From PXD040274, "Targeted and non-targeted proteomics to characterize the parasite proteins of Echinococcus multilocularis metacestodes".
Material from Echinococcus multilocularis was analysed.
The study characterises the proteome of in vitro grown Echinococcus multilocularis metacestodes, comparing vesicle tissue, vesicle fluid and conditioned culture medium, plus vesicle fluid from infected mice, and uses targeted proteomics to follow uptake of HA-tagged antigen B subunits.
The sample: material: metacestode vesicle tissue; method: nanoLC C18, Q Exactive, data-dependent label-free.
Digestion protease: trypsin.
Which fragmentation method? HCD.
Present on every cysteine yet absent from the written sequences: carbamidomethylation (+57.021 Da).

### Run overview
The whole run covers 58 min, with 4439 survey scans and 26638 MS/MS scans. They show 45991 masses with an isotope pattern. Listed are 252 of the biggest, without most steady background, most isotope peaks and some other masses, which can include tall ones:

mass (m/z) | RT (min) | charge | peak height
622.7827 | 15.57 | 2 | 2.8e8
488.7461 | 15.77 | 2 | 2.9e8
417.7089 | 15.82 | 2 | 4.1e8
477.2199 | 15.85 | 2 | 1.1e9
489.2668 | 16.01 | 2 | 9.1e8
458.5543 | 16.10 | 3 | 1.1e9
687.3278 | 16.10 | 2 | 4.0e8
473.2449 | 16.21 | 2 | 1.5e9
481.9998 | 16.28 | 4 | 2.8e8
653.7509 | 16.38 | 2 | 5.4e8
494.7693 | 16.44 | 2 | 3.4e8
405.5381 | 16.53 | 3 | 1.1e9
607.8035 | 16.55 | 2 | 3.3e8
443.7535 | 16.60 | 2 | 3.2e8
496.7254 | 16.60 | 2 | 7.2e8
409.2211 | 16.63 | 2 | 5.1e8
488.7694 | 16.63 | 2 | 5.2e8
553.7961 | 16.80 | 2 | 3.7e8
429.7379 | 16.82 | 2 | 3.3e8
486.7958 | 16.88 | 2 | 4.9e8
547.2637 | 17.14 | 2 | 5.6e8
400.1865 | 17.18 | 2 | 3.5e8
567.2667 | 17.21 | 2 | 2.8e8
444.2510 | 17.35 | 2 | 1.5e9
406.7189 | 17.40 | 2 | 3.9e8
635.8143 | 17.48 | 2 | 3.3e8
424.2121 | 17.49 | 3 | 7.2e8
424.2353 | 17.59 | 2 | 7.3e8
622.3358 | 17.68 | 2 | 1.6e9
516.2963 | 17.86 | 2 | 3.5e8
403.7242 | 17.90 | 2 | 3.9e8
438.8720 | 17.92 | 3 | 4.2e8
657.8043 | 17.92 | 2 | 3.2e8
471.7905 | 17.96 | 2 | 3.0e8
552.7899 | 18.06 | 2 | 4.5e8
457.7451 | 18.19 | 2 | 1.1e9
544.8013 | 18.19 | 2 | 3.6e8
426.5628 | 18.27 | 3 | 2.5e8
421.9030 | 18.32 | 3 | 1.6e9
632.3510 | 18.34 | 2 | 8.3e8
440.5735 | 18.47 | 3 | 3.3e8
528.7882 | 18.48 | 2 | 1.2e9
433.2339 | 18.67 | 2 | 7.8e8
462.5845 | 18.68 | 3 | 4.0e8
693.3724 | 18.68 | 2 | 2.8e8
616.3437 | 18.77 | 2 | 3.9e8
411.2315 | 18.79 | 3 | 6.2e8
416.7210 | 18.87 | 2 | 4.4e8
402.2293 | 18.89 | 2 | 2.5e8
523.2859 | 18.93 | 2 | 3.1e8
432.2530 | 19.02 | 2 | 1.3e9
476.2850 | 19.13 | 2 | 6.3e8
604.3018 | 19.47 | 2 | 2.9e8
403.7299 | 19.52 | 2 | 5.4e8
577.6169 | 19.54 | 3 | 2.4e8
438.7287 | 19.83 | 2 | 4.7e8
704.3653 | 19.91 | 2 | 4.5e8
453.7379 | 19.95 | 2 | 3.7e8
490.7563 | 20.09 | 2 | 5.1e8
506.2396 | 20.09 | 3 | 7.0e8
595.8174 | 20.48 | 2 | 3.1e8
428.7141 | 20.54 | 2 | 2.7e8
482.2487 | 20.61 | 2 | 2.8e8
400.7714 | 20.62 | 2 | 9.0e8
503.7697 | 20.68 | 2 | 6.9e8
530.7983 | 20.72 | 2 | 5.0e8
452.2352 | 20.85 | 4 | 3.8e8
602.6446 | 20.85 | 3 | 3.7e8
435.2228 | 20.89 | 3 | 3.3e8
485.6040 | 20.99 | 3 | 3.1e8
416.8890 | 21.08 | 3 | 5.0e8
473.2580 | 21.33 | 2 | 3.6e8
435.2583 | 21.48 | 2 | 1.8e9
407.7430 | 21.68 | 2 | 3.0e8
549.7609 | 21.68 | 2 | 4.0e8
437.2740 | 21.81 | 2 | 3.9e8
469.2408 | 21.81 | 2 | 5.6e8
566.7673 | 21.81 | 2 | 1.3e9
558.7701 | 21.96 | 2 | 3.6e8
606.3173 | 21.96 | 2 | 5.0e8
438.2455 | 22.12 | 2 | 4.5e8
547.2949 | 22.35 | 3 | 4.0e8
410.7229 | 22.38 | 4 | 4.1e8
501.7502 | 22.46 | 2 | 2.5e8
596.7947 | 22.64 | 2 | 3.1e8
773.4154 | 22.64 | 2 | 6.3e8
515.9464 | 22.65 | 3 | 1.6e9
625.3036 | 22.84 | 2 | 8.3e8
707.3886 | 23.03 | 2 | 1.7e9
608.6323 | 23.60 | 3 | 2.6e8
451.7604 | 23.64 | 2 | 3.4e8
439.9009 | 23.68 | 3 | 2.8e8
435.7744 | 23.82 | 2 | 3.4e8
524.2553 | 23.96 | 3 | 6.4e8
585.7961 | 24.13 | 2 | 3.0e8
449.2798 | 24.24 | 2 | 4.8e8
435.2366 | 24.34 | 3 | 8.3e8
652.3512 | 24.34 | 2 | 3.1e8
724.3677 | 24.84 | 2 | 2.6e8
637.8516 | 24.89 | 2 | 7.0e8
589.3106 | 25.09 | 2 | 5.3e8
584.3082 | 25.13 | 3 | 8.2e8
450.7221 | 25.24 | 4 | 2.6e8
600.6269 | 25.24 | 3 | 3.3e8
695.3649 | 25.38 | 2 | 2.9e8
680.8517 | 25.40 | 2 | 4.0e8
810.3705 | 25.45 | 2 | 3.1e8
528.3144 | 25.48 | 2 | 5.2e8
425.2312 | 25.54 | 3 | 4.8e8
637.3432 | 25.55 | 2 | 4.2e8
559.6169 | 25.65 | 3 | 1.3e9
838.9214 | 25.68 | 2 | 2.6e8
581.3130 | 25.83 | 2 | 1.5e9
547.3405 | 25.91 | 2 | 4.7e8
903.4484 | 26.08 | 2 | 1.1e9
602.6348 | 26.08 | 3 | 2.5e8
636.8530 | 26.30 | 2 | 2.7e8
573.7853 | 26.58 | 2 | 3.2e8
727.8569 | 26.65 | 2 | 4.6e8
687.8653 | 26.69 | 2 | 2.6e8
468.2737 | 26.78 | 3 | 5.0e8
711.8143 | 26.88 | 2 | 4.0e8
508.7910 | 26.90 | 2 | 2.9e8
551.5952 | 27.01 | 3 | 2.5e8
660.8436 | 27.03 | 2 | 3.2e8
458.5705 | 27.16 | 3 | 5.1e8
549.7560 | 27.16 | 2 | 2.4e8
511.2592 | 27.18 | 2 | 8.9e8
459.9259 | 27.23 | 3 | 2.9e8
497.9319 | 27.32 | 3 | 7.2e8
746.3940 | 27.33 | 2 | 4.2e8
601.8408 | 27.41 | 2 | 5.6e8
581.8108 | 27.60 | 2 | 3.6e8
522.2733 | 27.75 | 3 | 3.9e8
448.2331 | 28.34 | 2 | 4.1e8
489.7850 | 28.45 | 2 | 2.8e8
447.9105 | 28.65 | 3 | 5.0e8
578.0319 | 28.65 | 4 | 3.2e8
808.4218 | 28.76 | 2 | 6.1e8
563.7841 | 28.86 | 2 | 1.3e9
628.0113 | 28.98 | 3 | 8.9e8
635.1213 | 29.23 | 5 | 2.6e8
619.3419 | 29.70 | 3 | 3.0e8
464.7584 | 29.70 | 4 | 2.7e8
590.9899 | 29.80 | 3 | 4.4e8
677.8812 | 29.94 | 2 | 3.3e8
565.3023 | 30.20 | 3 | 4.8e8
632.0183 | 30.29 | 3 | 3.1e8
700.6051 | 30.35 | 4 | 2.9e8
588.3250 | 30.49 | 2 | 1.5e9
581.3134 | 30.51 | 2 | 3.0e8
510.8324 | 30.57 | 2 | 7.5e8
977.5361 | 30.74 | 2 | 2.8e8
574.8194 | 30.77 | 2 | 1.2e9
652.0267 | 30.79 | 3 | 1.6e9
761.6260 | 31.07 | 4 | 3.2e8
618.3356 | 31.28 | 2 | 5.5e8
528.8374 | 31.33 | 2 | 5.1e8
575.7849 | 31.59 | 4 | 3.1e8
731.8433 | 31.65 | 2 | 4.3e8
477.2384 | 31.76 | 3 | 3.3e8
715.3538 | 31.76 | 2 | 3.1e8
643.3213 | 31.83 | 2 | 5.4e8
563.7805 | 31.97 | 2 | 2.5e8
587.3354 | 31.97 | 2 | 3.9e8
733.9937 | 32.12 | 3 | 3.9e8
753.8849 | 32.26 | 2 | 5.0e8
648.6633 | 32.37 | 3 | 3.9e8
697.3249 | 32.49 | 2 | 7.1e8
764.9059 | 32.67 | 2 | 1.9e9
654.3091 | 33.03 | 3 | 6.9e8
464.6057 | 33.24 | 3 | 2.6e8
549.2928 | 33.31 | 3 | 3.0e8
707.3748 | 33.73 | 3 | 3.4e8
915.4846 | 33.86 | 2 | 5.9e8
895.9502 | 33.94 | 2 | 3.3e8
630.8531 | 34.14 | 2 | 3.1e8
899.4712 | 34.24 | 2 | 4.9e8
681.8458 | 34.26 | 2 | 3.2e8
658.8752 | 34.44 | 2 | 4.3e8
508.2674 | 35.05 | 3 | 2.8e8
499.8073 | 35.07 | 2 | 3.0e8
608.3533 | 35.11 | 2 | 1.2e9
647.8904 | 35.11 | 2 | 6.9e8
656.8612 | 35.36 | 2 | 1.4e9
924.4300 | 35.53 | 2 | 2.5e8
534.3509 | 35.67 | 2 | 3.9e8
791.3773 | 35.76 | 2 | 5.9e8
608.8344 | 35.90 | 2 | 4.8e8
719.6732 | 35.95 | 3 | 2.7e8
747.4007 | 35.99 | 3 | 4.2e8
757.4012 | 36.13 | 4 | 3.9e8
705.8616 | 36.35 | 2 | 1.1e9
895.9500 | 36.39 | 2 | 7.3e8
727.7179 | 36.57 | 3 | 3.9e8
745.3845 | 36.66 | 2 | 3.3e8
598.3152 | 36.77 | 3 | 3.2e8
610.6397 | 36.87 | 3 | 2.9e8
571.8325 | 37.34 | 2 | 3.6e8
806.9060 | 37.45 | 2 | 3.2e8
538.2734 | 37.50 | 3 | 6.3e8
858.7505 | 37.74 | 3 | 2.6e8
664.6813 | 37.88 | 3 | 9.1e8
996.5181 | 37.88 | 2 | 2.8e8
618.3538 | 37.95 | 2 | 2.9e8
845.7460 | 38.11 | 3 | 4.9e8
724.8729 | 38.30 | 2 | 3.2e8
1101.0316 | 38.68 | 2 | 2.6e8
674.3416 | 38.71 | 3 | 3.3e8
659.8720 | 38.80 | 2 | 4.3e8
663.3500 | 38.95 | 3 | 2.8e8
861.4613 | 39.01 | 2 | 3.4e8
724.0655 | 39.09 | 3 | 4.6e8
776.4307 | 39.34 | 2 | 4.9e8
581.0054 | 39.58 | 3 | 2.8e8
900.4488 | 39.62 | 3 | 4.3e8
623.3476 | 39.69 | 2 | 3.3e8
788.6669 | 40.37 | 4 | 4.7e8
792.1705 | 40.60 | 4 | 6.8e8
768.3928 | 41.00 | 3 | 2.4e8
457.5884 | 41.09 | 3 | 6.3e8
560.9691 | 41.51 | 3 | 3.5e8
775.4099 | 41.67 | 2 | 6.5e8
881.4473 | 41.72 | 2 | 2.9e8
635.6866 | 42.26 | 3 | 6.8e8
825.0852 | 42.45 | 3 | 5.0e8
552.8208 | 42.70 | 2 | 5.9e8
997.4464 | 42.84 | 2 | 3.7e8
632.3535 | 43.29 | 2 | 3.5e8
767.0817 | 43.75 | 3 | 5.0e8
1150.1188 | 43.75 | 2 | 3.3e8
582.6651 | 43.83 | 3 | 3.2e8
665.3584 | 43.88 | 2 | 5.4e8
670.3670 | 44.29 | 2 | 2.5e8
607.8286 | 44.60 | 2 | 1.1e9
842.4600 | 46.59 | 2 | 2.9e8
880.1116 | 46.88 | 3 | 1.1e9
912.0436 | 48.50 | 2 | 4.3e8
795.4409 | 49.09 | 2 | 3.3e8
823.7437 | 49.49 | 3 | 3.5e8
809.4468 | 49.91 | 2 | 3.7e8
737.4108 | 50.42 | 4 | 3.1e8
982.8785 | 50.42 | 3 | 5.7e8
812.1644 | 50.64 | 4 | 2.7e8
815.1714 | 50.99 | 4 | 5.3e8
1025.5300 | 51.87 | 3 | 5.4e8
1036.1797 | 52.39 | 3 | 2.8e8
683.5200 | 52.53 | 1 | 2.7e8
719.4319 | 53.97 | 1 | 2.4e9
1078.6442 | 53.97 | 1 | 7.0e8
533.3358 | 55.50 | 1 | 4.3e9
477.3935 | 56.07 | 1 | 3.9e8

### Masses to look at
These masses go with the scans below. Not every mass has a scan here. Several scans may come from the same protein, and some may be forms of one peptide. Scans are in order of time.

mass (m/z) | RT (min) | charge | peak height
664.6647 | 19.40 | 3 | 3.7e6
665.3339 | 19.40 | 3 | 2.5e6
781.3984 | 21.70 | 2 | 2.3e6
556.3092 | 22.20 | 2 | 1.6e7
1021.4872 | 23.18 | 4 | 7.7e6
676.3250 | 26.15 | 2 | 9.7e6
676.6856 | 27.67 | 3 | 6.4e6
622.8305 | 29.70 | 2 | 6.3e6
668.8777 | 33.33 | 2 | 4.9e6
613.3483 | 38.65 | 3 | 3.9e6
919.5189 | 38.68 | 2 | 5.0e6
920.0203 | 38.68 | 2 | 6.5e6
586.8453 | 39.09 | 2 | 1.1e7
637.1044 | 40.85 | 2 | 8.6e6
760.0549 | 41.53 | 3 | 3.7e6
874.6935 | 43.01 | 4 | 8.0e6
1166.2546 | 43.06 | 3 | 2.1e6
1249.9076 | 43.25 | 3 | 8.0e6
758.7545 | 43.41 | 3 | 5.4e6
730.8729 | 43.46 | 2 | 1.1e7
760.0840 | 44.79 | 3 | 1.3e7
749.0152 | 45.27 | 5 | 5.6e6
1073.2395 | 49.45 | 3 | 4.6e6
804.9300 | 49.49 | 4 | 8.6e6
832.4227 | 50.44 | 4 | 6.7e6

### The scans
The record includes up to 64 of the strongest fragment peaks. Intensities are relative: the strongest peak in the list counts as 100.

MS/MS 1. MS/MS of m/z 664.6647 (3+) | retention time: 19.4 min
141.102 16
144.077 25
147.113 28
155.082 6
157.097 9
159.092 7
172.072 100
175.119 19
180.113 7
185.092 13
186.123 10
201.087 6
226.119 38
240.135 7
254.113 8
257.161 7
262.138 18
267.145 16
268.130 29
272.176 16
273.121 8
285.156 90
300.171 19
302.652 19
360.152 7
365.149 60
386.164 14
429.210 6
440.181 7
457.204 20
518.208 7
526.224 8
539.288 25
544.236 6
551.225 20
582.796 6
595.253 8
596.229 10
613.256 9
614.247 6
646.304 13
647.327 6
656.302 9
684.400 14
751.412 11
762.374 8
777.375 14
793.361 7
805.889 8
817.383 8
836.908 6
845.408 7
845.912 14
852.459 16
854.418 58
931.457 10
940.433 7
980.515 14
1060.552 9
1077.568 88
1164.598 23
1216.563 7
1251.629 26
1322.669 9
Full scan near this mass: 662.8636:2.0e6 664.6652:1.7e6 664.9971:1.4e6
Candidate: NGLPSSNASSPGATSNQFKK
Est. probability: 0.99
Alternatives: none found
Explained peaks:
144.077 → a2
147.113 → y1
155.082 → int. PG
157.097 → int. PS-CO
172.072 → b2
185.092 → int. PS
226.119 → int. PGA
257.161 → a3
267.145 → b3-H2O
268.130 → b3-NH3
273.121 → int. SNA
285.156 → b3
360.152 → int. SSNA
386.164 → int. PSSN
457.204 → int. PSSNA
539.288 → y10 2+
544.236 → int. PSSNAS
751.412 → y6
762.374 → y15 2+
805.889 → y16 2+
845.408 → y17-H2O 2+
845.912 → y17-NH3 2+
852.459 → y7
854.418 → y17 2+
980.515 → y9
1060.552 → y10-NH3
1077.568 → y10
1164.598 → y11
1251.629 → y12
1322.669 → y13

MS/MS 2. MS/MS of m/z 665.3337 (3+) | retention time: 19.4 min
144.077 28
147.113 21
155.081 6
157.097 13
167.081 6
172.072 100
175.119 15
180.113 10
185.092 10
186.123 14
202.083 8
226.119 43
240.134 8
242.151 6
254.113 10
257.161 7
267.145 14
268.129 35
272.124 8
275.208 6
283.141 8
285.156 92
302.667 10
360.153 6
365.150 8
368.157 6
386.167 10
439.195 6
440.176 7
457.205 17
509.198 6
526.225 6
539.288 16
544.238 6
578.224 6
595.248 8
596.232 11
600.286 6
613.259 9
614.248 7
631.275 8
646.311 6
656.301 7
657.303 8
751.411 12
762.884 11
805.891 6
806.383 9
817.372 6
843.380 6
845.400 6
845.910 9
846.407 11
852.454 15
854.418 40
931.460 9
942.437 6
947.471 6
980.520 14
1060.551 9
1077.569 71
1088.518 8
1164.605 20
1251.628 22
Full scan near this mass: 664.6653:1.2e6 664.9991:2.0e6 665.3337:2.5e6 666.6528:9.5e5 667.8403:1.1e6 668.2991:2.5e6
Candidate: NGLPSSNASSPGATSNQFKK isolated at M+2
Est. probability: 0.99
Alternatives: none found
Explained peaks:
144.077 → a2
147.113 → y1
155.081 → int. PG
157.097 → int. PS-CO
167.081 → int. PS-H2O
172.072 → b2
185.092 → int. PS
202.083 → int. SN
226.119 → int. PGA
254.113 → int. PSS-H2O
257.161 → a3
267.145 → b3-H2O
268.129 → b3-NH3
272.124 → int. PSS
275.208 → y2
285.156 → b3
360.153 → int. SSNA
386.167 → int. PSSN
457.205 → int. PSSNA
539.288 → y10 2+
544.238 → int. PSSNAS
751.411 → y6
805.891 → y16 2+
845.910 → y17-NH3 2+
846.407 → y17-NH3 2+ iso1
852.454 → y7
854.418 → y17 2+
980.520 → y9
1060.551 → y10-NH3
1077.569 → y10
1164.605 → y11
1251.628 → y12

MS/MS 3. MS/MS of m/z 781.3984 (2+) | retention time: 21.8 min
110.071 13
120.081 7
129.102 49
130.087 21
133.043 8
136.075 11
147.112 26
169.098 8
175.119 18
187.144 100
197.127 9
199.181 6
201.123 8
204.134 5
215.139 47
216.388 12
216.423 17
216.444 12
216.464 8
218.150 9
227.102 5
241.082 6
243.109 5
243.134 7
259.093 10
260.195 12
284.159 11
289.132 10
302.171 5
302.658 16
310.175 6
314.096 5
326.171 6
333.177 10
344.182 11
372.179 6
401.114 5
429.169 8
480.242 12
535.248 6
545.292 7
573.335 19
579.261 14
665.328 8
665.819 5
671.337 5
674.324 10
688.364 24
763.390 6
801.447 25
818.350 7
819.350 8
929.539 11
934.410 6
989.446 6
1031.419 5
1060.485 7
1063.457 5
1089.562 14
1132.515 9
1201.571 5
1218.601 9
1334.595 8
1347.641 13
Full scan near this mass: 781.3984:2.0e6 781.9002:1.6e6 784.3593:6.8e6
Candidate: TLEECKLDANQIK
Est. probability: 0.99
Alternatives: none found
Explained peaks:
129.102 → y1-H2O
130.087 → y1-NH3
133.043 → imm C(cam)
147.112 → y1
187.144 → a2
197.127 → b2-H2O
215.139 → b2
241.082 → int. EE-H2O
243.109 → int. NQ
243.134 → int. LE
259.093 → int. EE
260.195 → y2
289.132 → int. CK
326.171 → b3-H2O
344.182 → b3
372.179 → b6-H2O 2+
429.169 → int. DANQ
545.292 → y9 2+
573.335 → y5
579.261 → b10-NH3 2+
665.328 → y11-H2O 2+
665.819 → y11-NH3 2+
671.337 → y6-NH3
674.324 → y11 2+
688.364 → y6
801.447 → y7
929.539 → y8
989.446 → b8
1060.485 → b9
1089.562 → y9
1201.571 → y10-NH3
1218.601 → y10
1347.641 → y11

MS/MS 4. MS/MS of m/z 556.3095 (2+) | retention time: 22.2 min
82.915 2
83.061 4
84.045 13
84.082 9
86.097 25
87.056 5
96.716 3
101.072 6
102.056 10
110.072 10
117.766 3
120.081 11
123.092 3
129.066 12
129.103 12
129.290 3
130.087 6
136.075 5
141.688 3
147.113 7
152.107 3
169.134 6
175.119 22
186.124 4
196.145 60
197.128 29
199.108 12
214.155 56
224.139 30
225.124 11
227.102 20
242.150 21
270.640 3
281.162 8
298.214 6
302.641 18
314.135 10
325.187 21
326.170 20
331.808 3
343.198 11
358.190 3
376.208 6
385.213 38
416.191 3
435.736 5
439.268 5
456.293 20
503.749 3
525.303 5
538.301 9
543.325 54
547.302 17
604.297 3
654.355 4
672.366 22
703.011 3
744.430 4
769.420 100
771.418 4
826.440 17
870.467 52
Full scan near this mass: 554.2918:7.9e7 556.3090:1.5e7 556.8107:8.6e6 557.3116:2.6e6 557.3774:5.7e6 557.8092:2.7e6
Candidate: QITPESPIAR
Est. probability: 0.99
Alternatives: none found
Explained peaks:
84.045 → imm E-H2O
86.097 → imm L/I
101.072 → a1
102.056 → imm E
175.119 → y1
199.108 → int. TP
214.155 → a2
224.139 → b2-H2O
225.124 → b2-NH3
227.102 → int. PE
242.150 → b2
314.135 → int. PES
325.187 → b3-H2O
326.170 → b3-NH3
343.198 → b3
376.208 → y7-H2O 2+
385.213 → y7 2+
435.736 → y8 2+
439.268 → y4-NH3
456.293 → y4
543.325 → y5
547.302 → precursor-H2O 2+
654.355 → y6-H2O
672.366 → y6
769.420 → y7
870.467 → y8

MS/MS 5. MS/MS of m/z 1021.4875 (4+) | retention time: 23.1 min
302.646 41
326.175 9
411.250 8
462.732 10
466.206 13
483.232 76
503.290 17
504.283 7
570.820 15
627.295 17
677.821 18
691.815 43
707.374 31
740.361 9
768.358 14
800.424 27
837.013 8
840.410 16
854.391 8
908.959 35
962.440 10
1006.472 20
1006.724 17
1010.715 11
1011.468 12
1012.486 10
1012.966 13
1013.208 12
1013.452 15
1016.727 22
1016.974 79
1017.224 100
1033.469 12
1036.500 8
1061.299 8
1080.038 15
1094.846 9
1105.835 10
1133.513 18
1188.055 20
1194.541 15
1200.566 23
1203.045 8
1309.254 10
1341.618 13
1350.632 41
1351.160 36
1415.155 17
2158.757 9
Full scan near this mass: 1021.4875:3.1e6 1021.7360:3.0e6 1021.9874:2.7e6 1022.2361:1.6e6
Candidate: not identified

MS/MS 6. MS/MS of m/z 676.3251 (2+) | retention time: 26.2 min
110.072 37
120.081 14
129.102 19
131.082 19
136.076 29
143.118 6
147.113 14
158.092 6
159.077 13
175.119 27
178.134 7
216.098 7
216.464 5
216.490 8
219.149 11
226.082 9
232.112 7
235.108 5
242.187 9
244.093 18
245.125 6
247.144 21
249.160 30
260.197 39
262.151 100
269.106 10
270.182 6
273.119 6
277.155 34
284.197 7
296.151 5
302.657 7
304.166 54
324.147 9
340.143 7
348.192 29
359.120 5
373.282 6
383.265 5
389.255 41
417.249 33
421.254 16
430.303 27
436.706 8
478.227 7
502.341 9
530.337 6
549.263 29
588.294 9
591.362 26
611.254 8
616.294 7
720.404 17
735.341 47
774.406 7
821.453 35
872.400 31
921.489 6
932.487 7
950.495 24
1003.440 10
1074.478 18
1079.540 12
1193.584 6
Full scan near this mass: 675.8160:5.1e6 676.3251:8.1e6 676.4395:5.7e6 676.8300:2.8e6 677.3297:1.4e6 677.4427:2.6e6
Candidate: SANEETEGIFVR
Est. probability: 0.90
Alternatives: none found
Explained peaks:
120.081 → imm F
131.082 → a2
158.092 → y1-NH3
159.077 → b2
175.119 → y1
245.125 → a3
273.119 → b3
417.249 → int. GIFV
421.254 → y3
588.294 → y10-H2O 2+
591.362 → y5
720.404 → y6
821.453 → y7
932.487 → y8-H2O
950.495 → y8
1079.540 → y9
1193.584 → y10

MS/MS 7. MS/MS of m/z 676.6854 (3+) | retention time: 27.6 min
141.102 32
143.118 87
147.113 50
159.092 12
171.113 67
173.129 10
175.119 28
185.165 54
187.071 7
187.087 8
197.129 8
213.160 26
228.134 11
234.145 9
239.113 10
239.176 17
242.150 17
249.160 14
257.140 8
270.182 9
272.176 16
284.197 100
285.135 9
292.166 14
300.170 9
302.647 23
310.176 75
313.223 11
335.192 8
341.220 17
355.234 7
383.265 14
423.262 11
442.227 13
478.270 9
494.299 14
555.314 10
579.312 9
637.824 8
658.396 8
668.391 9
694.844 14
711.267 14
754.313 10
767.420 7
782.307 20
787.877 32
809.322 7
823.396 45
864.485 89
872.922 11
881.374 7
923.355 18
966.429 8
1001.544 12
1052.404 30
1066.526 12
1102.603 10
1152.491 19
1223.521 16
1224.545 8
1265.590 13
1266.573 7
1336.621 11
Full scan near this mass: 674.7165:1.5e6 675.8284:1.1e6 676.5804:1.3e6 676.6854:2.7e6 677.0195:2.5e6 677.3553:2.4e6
Candidate: GIIVAGENGDTHPSSVAIYK
Est. probability: 0.99
Alternatives: none found
Explained peaks:
143.118 → a2
147.113 → y1
171.113 → b2
185.165 → int. IV-CO
187.071 → int. GE
213.160 → int. IV
228.134 → int. VAG
239.113 → int. TH
284.197 → b3
292.166 → y2-H2O
310.176 → y2
341.220 → int. IVAG
383.265 → b4
423.262 → y3
442.227 → int. PSSVA
494.299 → y4
555.314 → int. PSSVAI
637.824 → y12 2+
694.844 → y13 2+
787.877 → y15 2+
823.396 → y16 2+
864.485 → y8
872.922 → y17 2+
1001.544 → y9

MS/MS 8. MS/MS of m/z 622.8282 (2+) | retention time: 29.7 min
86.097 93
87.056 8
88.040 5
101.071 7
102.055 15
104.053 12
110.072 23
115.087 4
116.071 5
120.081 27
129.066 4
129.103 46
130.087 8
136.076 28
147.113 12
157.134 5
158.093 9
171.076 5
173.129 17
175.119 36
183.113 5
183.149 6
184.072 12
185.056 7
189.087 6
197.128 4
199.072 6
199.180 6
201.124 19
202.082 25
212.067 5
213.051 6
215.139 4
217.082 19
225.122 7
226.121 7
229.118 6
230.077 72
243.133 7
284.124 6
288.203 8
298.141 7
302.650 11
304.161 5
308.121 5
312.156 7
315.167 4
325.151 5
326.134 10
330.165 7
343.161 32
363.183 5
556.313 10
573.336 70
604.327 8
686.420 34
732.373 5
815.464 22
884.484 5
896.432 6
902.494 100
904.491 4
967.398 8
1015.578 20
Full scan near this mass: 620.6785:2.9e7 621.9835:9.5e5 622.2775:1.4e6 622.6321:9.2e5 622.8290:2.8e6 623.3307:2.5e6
Candidate: NDISELPTSLR
Est. probability: 0.99
Alternatives: none found
Explained peaks:
86.097 → imm L/I
87.056 → a1
88.040 → imm D
102.055 → imm E
158.093 → y1-NH3
171.076 → int. TS-H2O
173.129 → int. IS-CO
175.119 → y1
183.113 → int. IS-H2O
189.087 → int. TS
199.072 → int. SE-H2O
201.124 → int. IS
202.082 → a2
212.067 → b2-H2O
213.051 → b2-NH3
215.139 → int. EL-CO
217.082 → int. SE
225.122 → int. EL-H2O
229.118 → int. DI
230.077 → b2
243.133 → int. EL
288.203 → y2
312.156 → int. ISE-H2O
315.167 → a3
325.151 → b3-H2O
326.134 → b3-NH3
330.165 → int. ISE
343.161 → b3
556.313 → y5-NH3
573.336 → y5
686.420 → y6
815.464 → y7
884.484 → y8-H2O
902.494 → y8
1015.578 → y9

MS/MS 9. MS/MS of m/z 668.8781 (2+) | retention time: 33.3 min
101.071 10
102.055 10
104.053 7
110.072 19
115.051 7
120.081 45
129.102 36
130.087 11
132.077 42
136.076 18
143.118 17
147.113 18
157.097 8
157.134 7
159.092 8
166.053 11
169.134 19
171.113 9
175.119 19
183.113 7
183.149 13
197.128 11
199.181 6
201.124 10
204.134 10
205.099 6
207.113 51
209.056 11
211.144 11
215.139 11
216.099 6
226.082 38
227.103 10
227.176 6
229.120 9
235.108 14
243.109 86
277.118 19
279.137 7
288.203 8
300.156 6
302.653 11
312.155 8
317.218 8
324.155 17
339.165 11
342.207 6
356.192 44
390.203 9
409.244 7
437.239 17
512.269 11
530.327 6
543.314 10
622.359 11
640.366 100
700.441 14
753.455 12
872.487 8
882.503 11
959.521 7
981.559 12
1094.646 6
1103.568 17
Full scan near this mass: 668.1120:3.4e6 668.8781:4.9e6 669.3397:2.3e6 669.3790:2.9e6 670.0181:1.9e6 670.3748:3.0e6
Candidate: NQLVELPPEIGK
Est. probability: 0.99
Alternatives: none found
Explained peaks:
101.071 → imm Q
102.055 → imm E
129.102 → y1-H2O
130.087 → y1-NH3
147.113 → y1
204.134 → y2
226.082 → b2-NH3
243.109 → b2
300.156 → int. EIG
317.218 → y3
324.155 → int. PPE
339.165 → b3-NH3
356.192 → b3
437.239 → int. ELPP
543.314 → y5
622.359 → y6-H2O
640.366 → y6
753.455 → y7
981.559 → y9
1094.646 → y10
Likely co-fragmented peptide: SFGSSGDGLIELR (2+), giving y1 175.119, b2 235.108, y2 288.203, y4 530.327, y8 872.487, y9 959.521, y11 1103.568

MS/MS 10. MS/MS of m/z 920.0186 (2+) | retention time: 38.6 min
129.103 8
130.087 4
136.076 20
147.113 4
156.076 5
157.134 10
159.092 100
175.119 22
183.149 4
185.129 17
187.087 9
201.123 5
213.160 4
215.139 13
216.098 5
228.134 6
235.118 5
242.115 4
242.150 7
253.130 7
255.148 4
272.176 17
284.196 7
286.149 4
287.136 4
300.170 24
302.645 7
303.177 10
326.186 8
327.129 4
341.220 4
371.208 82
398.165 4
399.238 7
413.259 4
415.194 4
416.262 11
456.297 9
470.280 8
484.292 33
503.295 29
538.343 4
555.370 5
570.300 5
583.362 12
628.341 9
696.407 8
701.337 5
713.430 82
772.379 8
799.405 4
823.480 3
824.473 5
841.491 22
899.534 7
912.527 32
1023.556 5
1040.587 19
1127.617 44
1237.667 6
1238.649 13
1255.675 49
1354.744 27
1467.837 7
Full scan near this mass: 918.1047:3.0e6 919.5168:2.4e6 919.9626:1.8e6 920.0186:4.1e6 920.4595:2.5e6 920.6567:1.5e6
Candidate: ALWLVQSQAQPISLQR isolated at M+1
Est. probability: 0.99
Alternatives: none found
Explained peaks:
157.134 → a2
159.092 → imm W
175.119 → y1
185.129 → b2
201.123 → int. IS
213.160 → int. LV
216.098 → int. QS
228.134 → int. VQ
242.150 → int. LQ
272.176 → int. LW-CO
286.149 → y2-NH3
287.136 → int. SQA
300.170 → int. LW
303.177 → y2
341.220 → int. LVQ
371.208 → b3
399.238 → y3-NH3
415.194 → int. QSQA
416.262 → y3
456.297 → a4
484.292 → b4
503.295 → y4
555.370 → a5
583.362 → b5
628.341 → y11 2+
696.407 → y6-NH3
713.430 → y6
823.480 → y7-H2O
841.491 → y7
912.527 → y8
1023.556 → y9-NH3
1040.587 → y9
1127.617 → y10
1237.667 → y11-H2O
1238.649 → y11-NH3
1255.675 → y11
1354.744 → y12
1467.837 → y13

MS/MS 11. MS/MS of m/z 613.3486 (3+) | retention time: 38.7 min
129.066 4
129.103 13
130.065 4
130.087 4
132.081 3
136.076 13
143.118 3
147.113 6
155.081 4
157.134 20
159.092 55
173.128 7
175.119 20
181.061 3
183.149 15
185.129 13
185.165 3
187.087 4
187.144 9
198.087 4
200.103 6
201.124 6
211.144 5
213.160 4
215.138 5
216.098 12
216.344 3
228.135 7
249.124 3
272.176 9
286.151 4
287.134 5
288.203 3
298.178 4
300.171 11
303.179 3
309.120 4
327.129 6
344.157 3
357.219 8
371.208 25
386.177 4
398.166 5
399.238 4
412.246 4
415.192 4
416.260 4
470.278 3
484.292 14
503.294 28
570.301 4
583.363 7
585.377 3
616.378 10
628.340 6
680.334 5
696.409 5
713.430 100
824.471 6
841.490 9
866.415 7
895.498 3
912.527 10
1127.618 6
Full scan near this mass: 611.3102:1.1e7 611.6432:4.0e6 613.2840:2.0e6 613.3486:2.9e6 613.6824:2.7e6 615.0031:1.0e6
Candidate: ALWLVQSQAQPISLQR
Est. probability: 0.99
Alternatives: none found
Explained peaks:
157.134 → a2
159.092 → imm W
173.128 → int. IS-CO
175.119 → y1
183.149 → int. PI-CO
185.129 → b2
185.165 → int. LV-CO
198.087 → int. QS-H2O
200.103 → int. QA
201.124 → int. IS
211.144 → int. PI
213.160 → int. LV
216.098 → int. QS
228.135 → int. VQ
272.176 → int. LW-CO
286.151 → y2-NH3
287.134 → int. SQA
298.178 → int. PIS
300.171 → int. LW
303.179 → y2
344.157 → int. QSQ
357.219 → y6 2+
371.208 → b3
399.238 → y3-NH3
412.246 → y7-H2O 2+
415.192 → int. QSQA
416.260 → y3
484.292 → b4
503.294 → y4
583.363 → b5
616.378 → y5
628.340 → y11 2+
696.409 → y6-NH3
713.430 → y6
824.471 → y7-NH3
841.490 → y7
895.498 → y8-NH3
912.527 → y8
1127.618 → y10

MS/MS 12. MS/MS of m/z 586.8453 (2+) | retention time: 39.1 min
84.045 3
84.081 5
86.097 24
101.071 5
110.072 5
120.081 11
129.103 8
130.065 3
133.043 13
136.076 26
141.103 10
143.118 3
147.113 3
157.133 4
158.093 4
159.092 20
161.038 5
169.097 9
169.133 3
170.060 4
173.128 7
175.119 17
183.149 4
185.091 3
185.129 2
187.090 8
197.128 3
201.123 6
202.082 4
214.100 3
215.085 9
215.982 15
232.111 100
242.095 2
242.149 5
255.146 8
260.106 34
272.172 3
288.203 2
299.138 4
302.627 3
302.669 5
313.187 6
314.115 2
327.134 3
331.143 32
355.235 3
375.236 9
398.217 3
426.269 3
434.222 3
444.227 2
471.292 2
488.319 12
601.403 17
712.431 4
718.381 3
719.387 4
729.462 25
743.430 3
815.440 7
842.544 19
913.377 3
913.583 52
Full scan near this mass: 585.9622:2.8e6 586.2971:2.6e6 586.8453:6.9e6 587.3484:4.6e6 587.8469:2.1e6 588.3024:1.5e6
Candidate: CVALQILSLR
Est. probability: 0.99
Alternatives: none found
Explained peaks:
84.045 → imm Q-NH3
86.097 → imm L/I
101.071 → imm Q
133.043 → a1
157.133 → int. AL-CO
158.093 → y1-NH3
173.128 → int. LS-CO
175.119 → y1
185.129 → int. AL
201.123 → int. LS
232.111 → a2
242.095 → b2-H2O
242.149 → int. LQ
260.106 → b2
288.203 → y2
313.187 → int. ALQ
331.143 → b3
355.235 → int. LQI
375.236 → y3
426.269 → int. ALQI
444.227 → b4
471.292 → y4-NH3
488.319 → y4
601.403 → y5
712.431 → y6-NH3
729.462 → y6
842.544 → y7
913.583 → y8

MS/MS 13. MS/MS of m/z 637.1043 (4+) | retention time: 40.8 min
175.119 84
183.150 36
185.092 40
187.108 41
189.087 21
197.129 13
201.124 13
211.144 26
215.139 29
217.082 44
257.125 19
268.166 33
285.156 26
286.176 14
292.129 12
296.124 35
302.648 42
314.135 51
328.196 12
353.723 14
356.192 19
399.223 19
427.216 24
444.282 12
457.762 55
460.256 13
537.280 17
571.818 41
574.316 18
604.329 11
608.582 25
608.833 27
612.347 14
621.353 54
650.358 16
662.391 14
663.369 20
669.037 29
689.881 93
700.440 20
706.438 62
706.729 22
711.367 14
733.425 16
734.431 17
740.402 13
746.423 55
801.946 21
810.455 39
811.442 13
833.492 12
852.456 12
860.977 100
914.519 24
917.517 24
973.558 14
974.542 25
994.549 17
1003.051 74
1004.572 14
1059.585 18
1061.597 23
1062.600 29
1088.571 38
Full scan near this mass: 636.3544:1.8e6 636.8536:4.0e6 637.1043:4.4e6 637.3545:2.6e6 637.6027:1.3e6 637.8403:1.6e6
Candidate: IPSEIGNLTQLHVLDLAGNRLDR isolated at M+1
Est. probability: 0.99
Alternatives: none found
Explained peaks:
175.119 → y1
183.150 → a2
185.092 → int. PS
189.087 → int. SE-CO
197.129 → int. LT-H2O
211.144 → b2
215.139 → int. LT
217.082 → int. SE
285.156 → int. IGN
296.124 → int. PSE-H2O
314.135 → int. PSE
356.192 → int. LAGN
399.223 → a4
427.216 → b4
457.762 → y8 2+
460.256 → y12 3+
571.818 → y10 2+
574.316 → y15 3+
608.582 → y22 4+
608.833 → y22 4+ iso1
612.347 → y11-H2O 2+
621.353 → y11 2+
669.037 → y18 3+
689.881 → y12 2+
706.729 → y19 3+
711.367 → b7
746.423 → y13 2+
801.946 → y14-NH3 2+
810.455 → y14 2+
852.456 → y15-NH3 2+
860.977 → y15 2+
914.519 → y8
917.517 → y16 2+
974.542 → y17 2+
1003.051 → y18 2+
1059.585 → y19 2+

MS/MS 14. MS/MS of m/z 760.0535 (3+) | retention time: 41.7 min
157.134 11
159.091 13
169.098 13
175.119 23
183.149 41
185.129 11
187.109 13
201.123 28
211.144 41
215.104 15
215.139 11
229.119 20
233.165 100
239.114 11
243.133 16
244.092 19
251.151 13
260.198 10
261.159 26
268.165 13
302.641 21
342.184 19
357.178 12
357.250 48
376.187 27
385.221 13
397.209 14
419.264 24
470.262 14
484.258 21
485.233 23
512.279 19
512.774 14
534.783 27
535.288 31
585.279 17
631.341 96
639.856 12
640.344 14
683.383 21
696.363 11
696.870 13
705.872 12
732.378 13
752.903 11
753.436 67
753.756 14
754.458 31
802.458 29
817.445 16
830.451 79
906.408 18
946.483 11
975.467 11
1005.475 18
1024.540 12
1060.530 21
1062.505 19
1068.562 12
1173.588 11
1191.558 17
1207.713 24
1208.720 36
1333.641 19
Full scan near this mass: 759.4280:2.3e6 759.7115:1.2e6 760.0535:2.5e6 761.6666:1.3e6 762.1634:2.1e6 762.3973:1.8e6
Candidate: FIDIENLVCLNESVPDSGKK isolated at M+1
Est. probability: 0.90
Alternatives: none found
Explained peaks:
233.165 → a2
261.159 → b2
357.178 → int. IEN
376.187 → b3
419.264 → y4
470.262 → int. IENL
485.233 → int. PDSGK
631.341 → y6
817.445 → y8
946.483 → y9
1060.530 → y10
1333.641 → y12

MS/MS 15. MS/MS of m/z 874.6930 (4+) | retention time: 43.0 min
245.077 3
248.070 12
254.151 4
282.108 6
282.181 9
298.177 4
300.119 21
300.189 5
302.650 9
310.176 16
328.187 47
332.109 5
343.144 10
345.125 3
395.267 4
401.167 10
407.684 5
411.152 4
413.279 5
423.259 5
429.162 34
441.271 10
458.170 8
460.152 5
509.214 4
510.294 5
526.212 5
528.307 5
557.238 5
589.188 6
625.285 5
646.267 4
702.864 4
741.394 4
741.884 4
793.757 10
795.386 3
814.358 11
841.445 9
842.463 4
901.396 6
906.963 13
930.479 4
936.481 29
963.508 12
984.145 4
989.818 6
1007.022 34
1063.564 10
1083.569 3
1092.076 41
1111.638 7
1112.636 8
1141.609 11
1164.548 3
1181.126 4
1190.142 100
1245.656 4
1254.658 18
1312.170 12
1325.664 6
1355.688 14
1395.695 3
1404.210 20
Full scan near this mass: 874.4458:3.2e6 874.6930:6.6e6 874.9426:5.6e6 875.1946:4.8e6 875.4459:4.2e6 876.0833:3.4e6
Candidate: EVVISCPSDEPVGLSLMSLRPTLLSPAHSCSR isolated at M+1
Est. probability: 0.99
Alternatives: none found
Explained peaks:
245.077 → int. DE
248.070 → int. SC
254.151 → int. PVG
282.108 → int. PSD-H2O
298.177 → int. LSP
300.119 → int. PSD
300.189 → a3
310.176 → b3-H2O
328.187 → b3
332.109 → int. SDE
345.125 → int. SCP
407.684 → y7 2+
413.279 → a4
423.259 → b4-H2O
429.162 → int. PSDE
441.271 → b4
460.152 → int. CPSD
509.214 → y4
510.294 → b5-H2O
526.212 → int. PSDEP
528.307 → b5
625.285 → int. PSDEPV
646.267 → y5
793.757 → y22 3+
814.358 → y7
841.445 → y15 2+
901.396 → y8
906.963 → y16 2+
936.481 → y26 3+
963.508 → y17 2+
989.818 → y27 3+
1007.022 → y18 2+
1063.564 → y19 2+
1083.569 → y20-NH3 2+
1092.076 → y20 2+
1141.609 → y21 2+
1181.126 → y22-H2O 2+
1190.142 → y22 2+
1245.656 → y23-H2O 2+
1254.658 → y23 2+
1312.170 → y24 2+
1325.664 → y12
1355.688 → y25 2+
1395.695 → y26-NH3 2+
1404.210 → y26 2+

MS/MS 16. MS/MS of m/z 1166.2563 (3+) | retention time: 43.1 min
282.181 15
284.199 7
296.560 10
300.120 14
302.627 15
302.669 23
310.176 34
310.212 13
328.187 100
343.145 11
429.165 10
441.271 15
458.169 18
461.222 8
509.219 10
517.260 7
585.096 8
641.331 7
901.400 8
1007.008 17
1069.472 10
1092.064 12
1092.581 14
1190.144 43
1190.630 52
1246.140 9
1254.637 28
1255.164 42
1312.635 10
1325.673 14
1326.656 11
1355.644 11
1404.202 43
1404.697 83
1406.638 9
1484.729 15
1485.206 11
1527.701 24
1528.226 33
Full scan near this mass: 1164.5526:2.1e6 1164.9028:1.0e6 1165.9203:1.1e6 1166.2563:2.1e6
Candidate: EVVISCPSDEPVGLSLMSLRPTLLSPAHSCSR isolated at M+2
Est. probability: 0.90
Alternatives: none found
Explained peaks:
300.120 → int. PSD
310.176 → b3-H2O
328.187 → b3
429.165 → int. PSDE
441.271 → b4
509.219 → y4
901.400 → y8
1007.008 → y18 2+
1092.064 → y20 2+
1190.144 → y22 2+
1246.140 → y23-NH3 2+
1254.637 → y23 2+
1325.673 → y12
1404.202 → y26 2+
1404.697 → y26 2+ iso1

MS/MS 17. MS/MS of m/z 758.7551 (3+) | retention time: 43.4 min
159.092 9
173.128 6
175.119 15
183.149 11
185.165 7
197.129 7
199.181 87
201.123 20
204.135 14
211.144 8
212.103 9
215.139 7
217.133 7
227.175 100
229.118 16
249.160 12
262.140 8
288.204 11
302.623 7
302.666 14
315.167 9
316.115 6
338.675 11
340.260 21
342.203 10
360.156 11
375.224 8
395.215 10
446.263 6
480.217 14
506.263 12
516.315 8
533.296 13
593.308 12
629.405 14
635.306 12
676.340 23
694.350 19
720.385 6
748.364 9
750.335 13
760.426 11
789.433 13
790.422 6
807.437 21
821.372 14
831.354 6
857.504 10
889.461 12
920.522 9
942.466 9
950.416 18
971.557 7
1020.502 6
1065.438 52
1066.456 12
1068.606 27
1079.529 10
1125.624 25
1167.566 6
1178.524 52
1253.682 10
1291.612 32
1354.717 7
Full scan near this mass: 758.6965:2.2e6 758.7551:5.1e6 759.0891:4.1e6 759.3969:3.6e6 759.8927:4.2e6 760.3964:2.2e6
Candidate: HDQVITLLTGAGPNVELEVLR
Est. probability: 0.99
Alternatives: none found
Explained peaks:
175.119 → y1
288.204 → y2
338.675 → b6-H2O 2+
342.203 → int. VEL
395.215 → b7-H2O 2+
480.217 → b4
516.315 → y4
593.308 → b5
629.405 → y5
676.340 → b6-H2O
694.350 → b6
789.433 → b7-H2O
790.422 → b7-NH3
807.437 → b7
857.504 → y7
920.522 → b8
971.557 → y8
1068.606 → y9
1125.624 → y10
1253.682 → y12
1354.717 → y13
Likely co-fragmented peptide: LLILDEADEMLDK (2+), giving b2 227.175, y2 262.140, b3 340.260, y3 375.224, y4 506.263, y5 635.306, y6 750.335, y7 821.372, y8 950.416, y9 1065.438, y10 1178.524, y11 1291.612

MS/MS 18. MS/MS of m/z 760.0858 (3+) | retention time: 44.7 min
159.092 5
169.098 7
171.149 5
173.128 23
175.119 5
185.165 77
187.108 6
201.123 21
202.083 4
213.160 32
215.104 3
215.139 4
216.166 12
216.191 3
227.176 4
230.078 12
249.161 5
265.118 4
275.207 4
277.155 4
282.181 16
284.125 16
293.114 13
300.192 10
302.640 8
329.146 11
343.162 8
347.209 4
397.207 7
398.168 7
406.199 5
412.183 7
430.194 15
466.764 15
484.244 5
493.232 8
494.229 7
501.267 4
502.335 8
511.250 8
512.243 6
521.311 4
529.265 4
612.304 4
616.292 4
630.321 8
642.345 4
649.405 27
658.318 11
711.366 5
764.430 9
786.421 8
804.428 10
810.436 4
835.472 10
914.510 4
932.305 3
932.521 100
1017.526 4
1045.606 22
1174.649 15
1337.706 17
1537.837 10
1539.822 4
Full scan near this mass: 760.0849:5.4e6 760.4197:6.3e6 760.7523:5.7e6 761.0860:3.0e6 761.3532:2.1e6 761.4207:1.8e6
Candidate: VLSLNDVSLYELPADFGGLKK
Est. probability: 0.99
Alternatives: none found
Explained peaks:
169.098 → int. PA
173.128 → int. LS-CO
185.165 → a2
187.108 → int. VS
201.123 → int. LS
202.083 → int. ND-CO
213.160 → b2
215.104 → int. DV
230.078 → int. ND
249.161 → int. LY-CO
265.118 → int. YE-CO
275.207 → y2
277.155 → int. LY
282.181 → b3-H2O
284.125 → int. PAD
293.114 → int. YE
300.192 → b3
329.146 → int. NDV
343.162 → int. LND
397.207 → int. LPAD
406.199 → int. LYE
430.194 → int. SLND
466.764 → y9 2+
493.232 → int. SLYE
502.335 → y5
642.345 → b6
649.405 → y6
764.430 → y7
810.436 → b8-H2O
835.472 → y8
914.510 → y9-H2O
932.521 → y9
1045.606 → y10
1174.649 → y11
1337.706 → y12
1537.837 → y14

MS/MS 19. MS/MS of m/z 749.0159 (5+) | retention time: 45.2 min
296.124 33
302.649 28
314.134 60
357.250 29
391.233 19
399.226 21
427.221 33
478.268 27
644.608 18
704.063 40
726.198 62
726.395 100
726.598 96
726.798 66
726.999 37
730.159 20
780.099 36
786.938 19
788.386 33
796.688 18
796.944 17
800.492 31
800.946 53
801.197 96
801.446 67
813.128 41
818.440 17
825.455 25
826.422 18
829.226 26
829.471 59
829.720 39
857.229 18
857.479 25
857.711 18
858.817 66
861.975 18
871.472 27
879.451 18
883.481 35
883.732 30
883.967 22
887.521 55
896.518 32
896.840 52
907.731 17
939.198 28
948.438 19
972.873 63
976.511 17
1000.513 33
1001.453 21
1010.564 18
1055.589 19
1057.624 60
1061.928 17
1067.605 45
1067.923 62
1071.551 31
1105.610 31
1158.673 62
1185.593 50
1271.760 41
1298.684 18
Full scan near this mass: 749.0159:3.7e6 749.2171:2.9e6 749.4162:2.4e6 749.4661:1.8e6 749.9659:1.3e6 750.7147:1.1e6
Candidate: IPSEIGNLTQLHVLDLAGNRLDRLPVSLTSCPLK isolated at M+1
Est. probability: 0.55
Alternatives: none found
Explained peaks:
357.250 → y3
399.226 → a4
427.221 → b4
704.063 → y19 3+
726.198 → y33 5+
726.395 → y33 5+ iso1
726.598 → y33 5+ iso2
726.798 → y33 5+ iso3
780.099 → y21 3+
813.128 → y22 3+
818.440 → y7
858.817 → y23 3+
896.518 → y24 3+
939.198 → y25 3+
972.873 → y26 3+
1010.564 → y27 3+
1055.589 → y19 2+
1067.605 → y29 3+

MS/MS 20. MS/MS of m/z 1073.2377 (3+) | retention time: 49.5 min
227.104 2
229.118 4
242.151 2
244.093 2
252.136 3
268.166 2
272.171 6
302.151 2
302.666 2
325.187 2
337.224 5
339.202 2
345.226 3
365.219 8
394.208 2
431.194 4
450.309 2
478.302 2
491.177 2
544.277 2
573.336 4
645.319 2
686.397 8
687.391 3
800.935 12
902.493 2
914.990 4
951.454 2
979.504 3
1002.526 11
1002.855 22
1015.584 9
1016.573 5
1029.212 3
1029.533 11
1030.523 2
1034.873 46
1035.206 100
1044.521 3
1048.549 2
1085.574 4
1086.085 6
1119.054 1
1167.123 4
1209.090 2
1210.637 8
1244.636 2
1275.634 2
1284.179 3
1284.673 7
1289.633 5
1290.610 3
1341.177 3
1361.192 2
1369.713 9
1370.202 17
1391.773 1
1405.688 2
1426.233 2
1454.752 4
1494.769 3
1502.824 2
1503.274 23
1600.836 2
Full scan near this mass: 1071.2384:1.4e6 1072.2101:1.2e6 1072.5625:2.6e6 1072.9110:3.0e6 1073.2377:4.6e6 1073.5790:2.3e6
Candidate: IPPGIGNFSYLVELDISRNDISELPTSLR isolated at M+2
Est. probability: 0.99
Alternatives: none found
Explained peaks:
252.136 → int. PPG
268.166 → int. PGI
325.187 → int. PGIG
337.224 → a4
365.219 → b4
450.309 → a5
478.302 → b5
573.336 → y5
800.935 → y14 2+
902.493 → y8
914.990 → y16 2+
979.504 → y17 2+
1002.526 → y27 3+
1002.855 → y27 3+ iso1
1015.584 → y9
1034.873 → y28 3+
1035.206 → y28 3+ iso1
1085.574 → y19 2+
1086.085 → y19 2+ iso1
1167.123 → y20 2+
1210.637 → y21 2+
1244.636 → y11
1275.634 → y22-NH3 2+
1284.179 → y22 2+
1284.673 → y22 2+ iso1
1341.177 → y23 2+
1361.192 → y24-NH3 2+
1369.713 → y24 2+
1426.233 → y25 2+
1454.752 → y26 2+
1494.769 → y27-NH3 2+
1503.274 → y27 2+
1600.836 → y14

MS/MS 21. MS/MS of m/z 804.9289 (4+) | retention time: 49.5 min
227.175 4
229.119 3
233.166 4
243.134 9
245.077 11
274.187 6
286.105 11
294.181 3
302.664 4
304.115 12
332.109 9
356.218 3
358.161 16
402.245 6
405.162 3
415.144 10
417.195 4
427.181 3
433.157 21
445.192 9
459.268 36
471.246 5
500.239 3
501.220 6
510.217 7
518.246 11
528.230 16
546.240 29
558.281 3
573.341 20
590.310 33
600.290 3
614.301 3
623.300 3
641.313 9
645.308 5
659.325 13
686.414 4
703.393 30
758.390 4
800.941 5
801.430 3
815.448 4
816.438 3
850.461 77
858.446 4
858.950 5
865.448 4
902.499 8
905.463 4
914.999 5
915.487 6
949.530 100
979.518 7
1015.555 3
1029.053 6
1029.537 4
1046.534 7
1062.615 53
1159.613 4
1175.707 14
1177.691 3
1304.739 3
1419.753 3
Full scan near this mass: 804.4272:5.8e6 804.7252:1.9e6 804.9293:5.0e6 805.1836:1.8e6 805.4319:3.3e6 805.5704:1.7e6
Candidate: IPPGIGNFSYLVELDISRNDISELPTSLR isolated at M+1
Est. probability: 0.90
Alternatives: none found
Explained peaks:
573.341 → y5
686.414 → y6
800.941 → y14 2+
858.446 → y15 2+
858.950 → y15 2+ iso1
865.448 → b9-H2O
902.499 → y8
914.999 → y16 2+
979.518 → y17 2+
1029.053 → y18 2+
1046.534 → b10
1159.613 → b11

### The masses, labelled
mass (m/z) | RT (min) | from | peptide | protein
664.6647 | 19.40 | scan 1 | NGLPSSNASSPGATSNQFKK | Leucine rich repeat (A0A068YC90)
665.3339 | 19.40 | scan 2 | NGLPSSNASSPGATSNQFKK isolated at M+2 | Leucine rich repeat (A0A068YC90)
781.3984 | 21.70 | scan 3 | TLEECKLDANQIK | Leucine rich repeat (A0A068YC90)
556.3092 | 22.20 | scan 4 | QITPESPIAR | Leucine rich repeat (A0A068YC90)
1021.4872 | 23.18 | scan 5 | no label | -
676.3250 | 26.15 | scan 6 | SANEETEGIFVR | Leucine rich repeat (A0A068YC90)
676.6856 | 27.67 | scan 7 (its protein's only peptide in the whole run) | GIIVAGENGDTHPSSVAIYK | PITH domain containing protein 1 (A0A068Y684) (rests on one peptide)
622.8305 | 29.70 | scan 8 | NDISELPTSLR | Leucine rich repeat (A0A068YC90)
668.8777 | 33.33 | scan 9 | NQLVELPPEIGK | Leucine rich repeat (A0A068YC90)
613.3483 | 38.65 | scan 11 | ALWLVQSQAQPISLQR | Leucine rich repeat (A0A068YC90)
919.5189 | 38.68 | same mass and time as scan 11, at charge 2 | ALWLVQSQAQPISLQR | Leucine rich repeat (A0A068YC90)
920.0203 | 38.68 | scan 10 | ALWLVQSQAQPISLQR isolated at M+1 | Leucine rich repeat (A0A068YC90)
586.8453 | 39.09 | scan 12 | CVALQILSLR | Leucine rich repeat (A0A068YC90)
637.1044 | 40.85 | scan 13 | IPSEIGNLTQLHVLDLAGNRLDR isolated at M+1 | Leucine rich repeat (A0A068YC90)
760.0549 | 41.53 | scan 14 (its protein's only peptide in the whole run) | FIDIENLVCLNESVPDSGKK isolated at M+1 | PITH domain containing protein 1 (A0A068Y684) (rests on one peptide)
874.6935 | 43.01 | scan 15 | EVVISCPSDEPVGLSLMSLRPTLLSPAHSCSR isolated at M+1 | Leucine rich repeat (A0A068YC90)
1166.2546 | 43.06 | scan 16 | EVVISCPSDEPVGLSLMSLRPTLLSPAHSCSR isolated at M+2 | Leucine rich repeat (A0A068YC90)
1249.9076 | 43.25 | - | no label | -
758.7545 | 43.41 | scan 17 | HDQVITLLTGAGPNVELEVLR | Leucine rich repeat (A0A068YC90)
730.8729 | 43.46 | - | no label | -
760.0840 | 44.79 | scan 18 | VLSLNDVSLYELPADFGGLKK | Leucine rich repeat (A0A068YC90)
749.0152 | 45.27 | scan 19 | IPSEIGNLTQLHVLDLAGNRLDRLPVSLTSCPLK isolated at M+1 (uncertain) | Leucine rich repeat (A0A068YC90), if the peptide is right
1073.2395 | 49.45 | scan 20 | IPPGIGNFSYLVELDISRNDISELPTSLR isolated at M+2 | Leucine rich repeat (A0A068YC90)
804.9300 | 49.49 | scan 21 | IPPGIGNFSYLVELDISRNDISELPTSLR isolated at M+1 | Leucine rich repeat (A0A068YC90)
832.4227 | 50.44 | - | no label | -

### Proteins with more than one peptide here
- Scans 1, 2, 3, 4, 6, 8, 9, 10, 11, 12, 13, 15, 16, 17, 18, 20 and 21: 13 peptides of Leucine rich repeat (EmuJ_000988700, A0A068YC90). These scans cover residues 38-50, 75-103, 133-153, 323-344, 351-373, 385-400, 427-446, 1081-1101, 1244-1275 and 1280-1301 of its 1479 residues. Scan 19 may belong here too.
- Scans 7 and 14: 2 peptides of PITH domain containing protein 1 (A0A068Y684). These scans cover residues 26-45 and 82-101 of its 203 residues.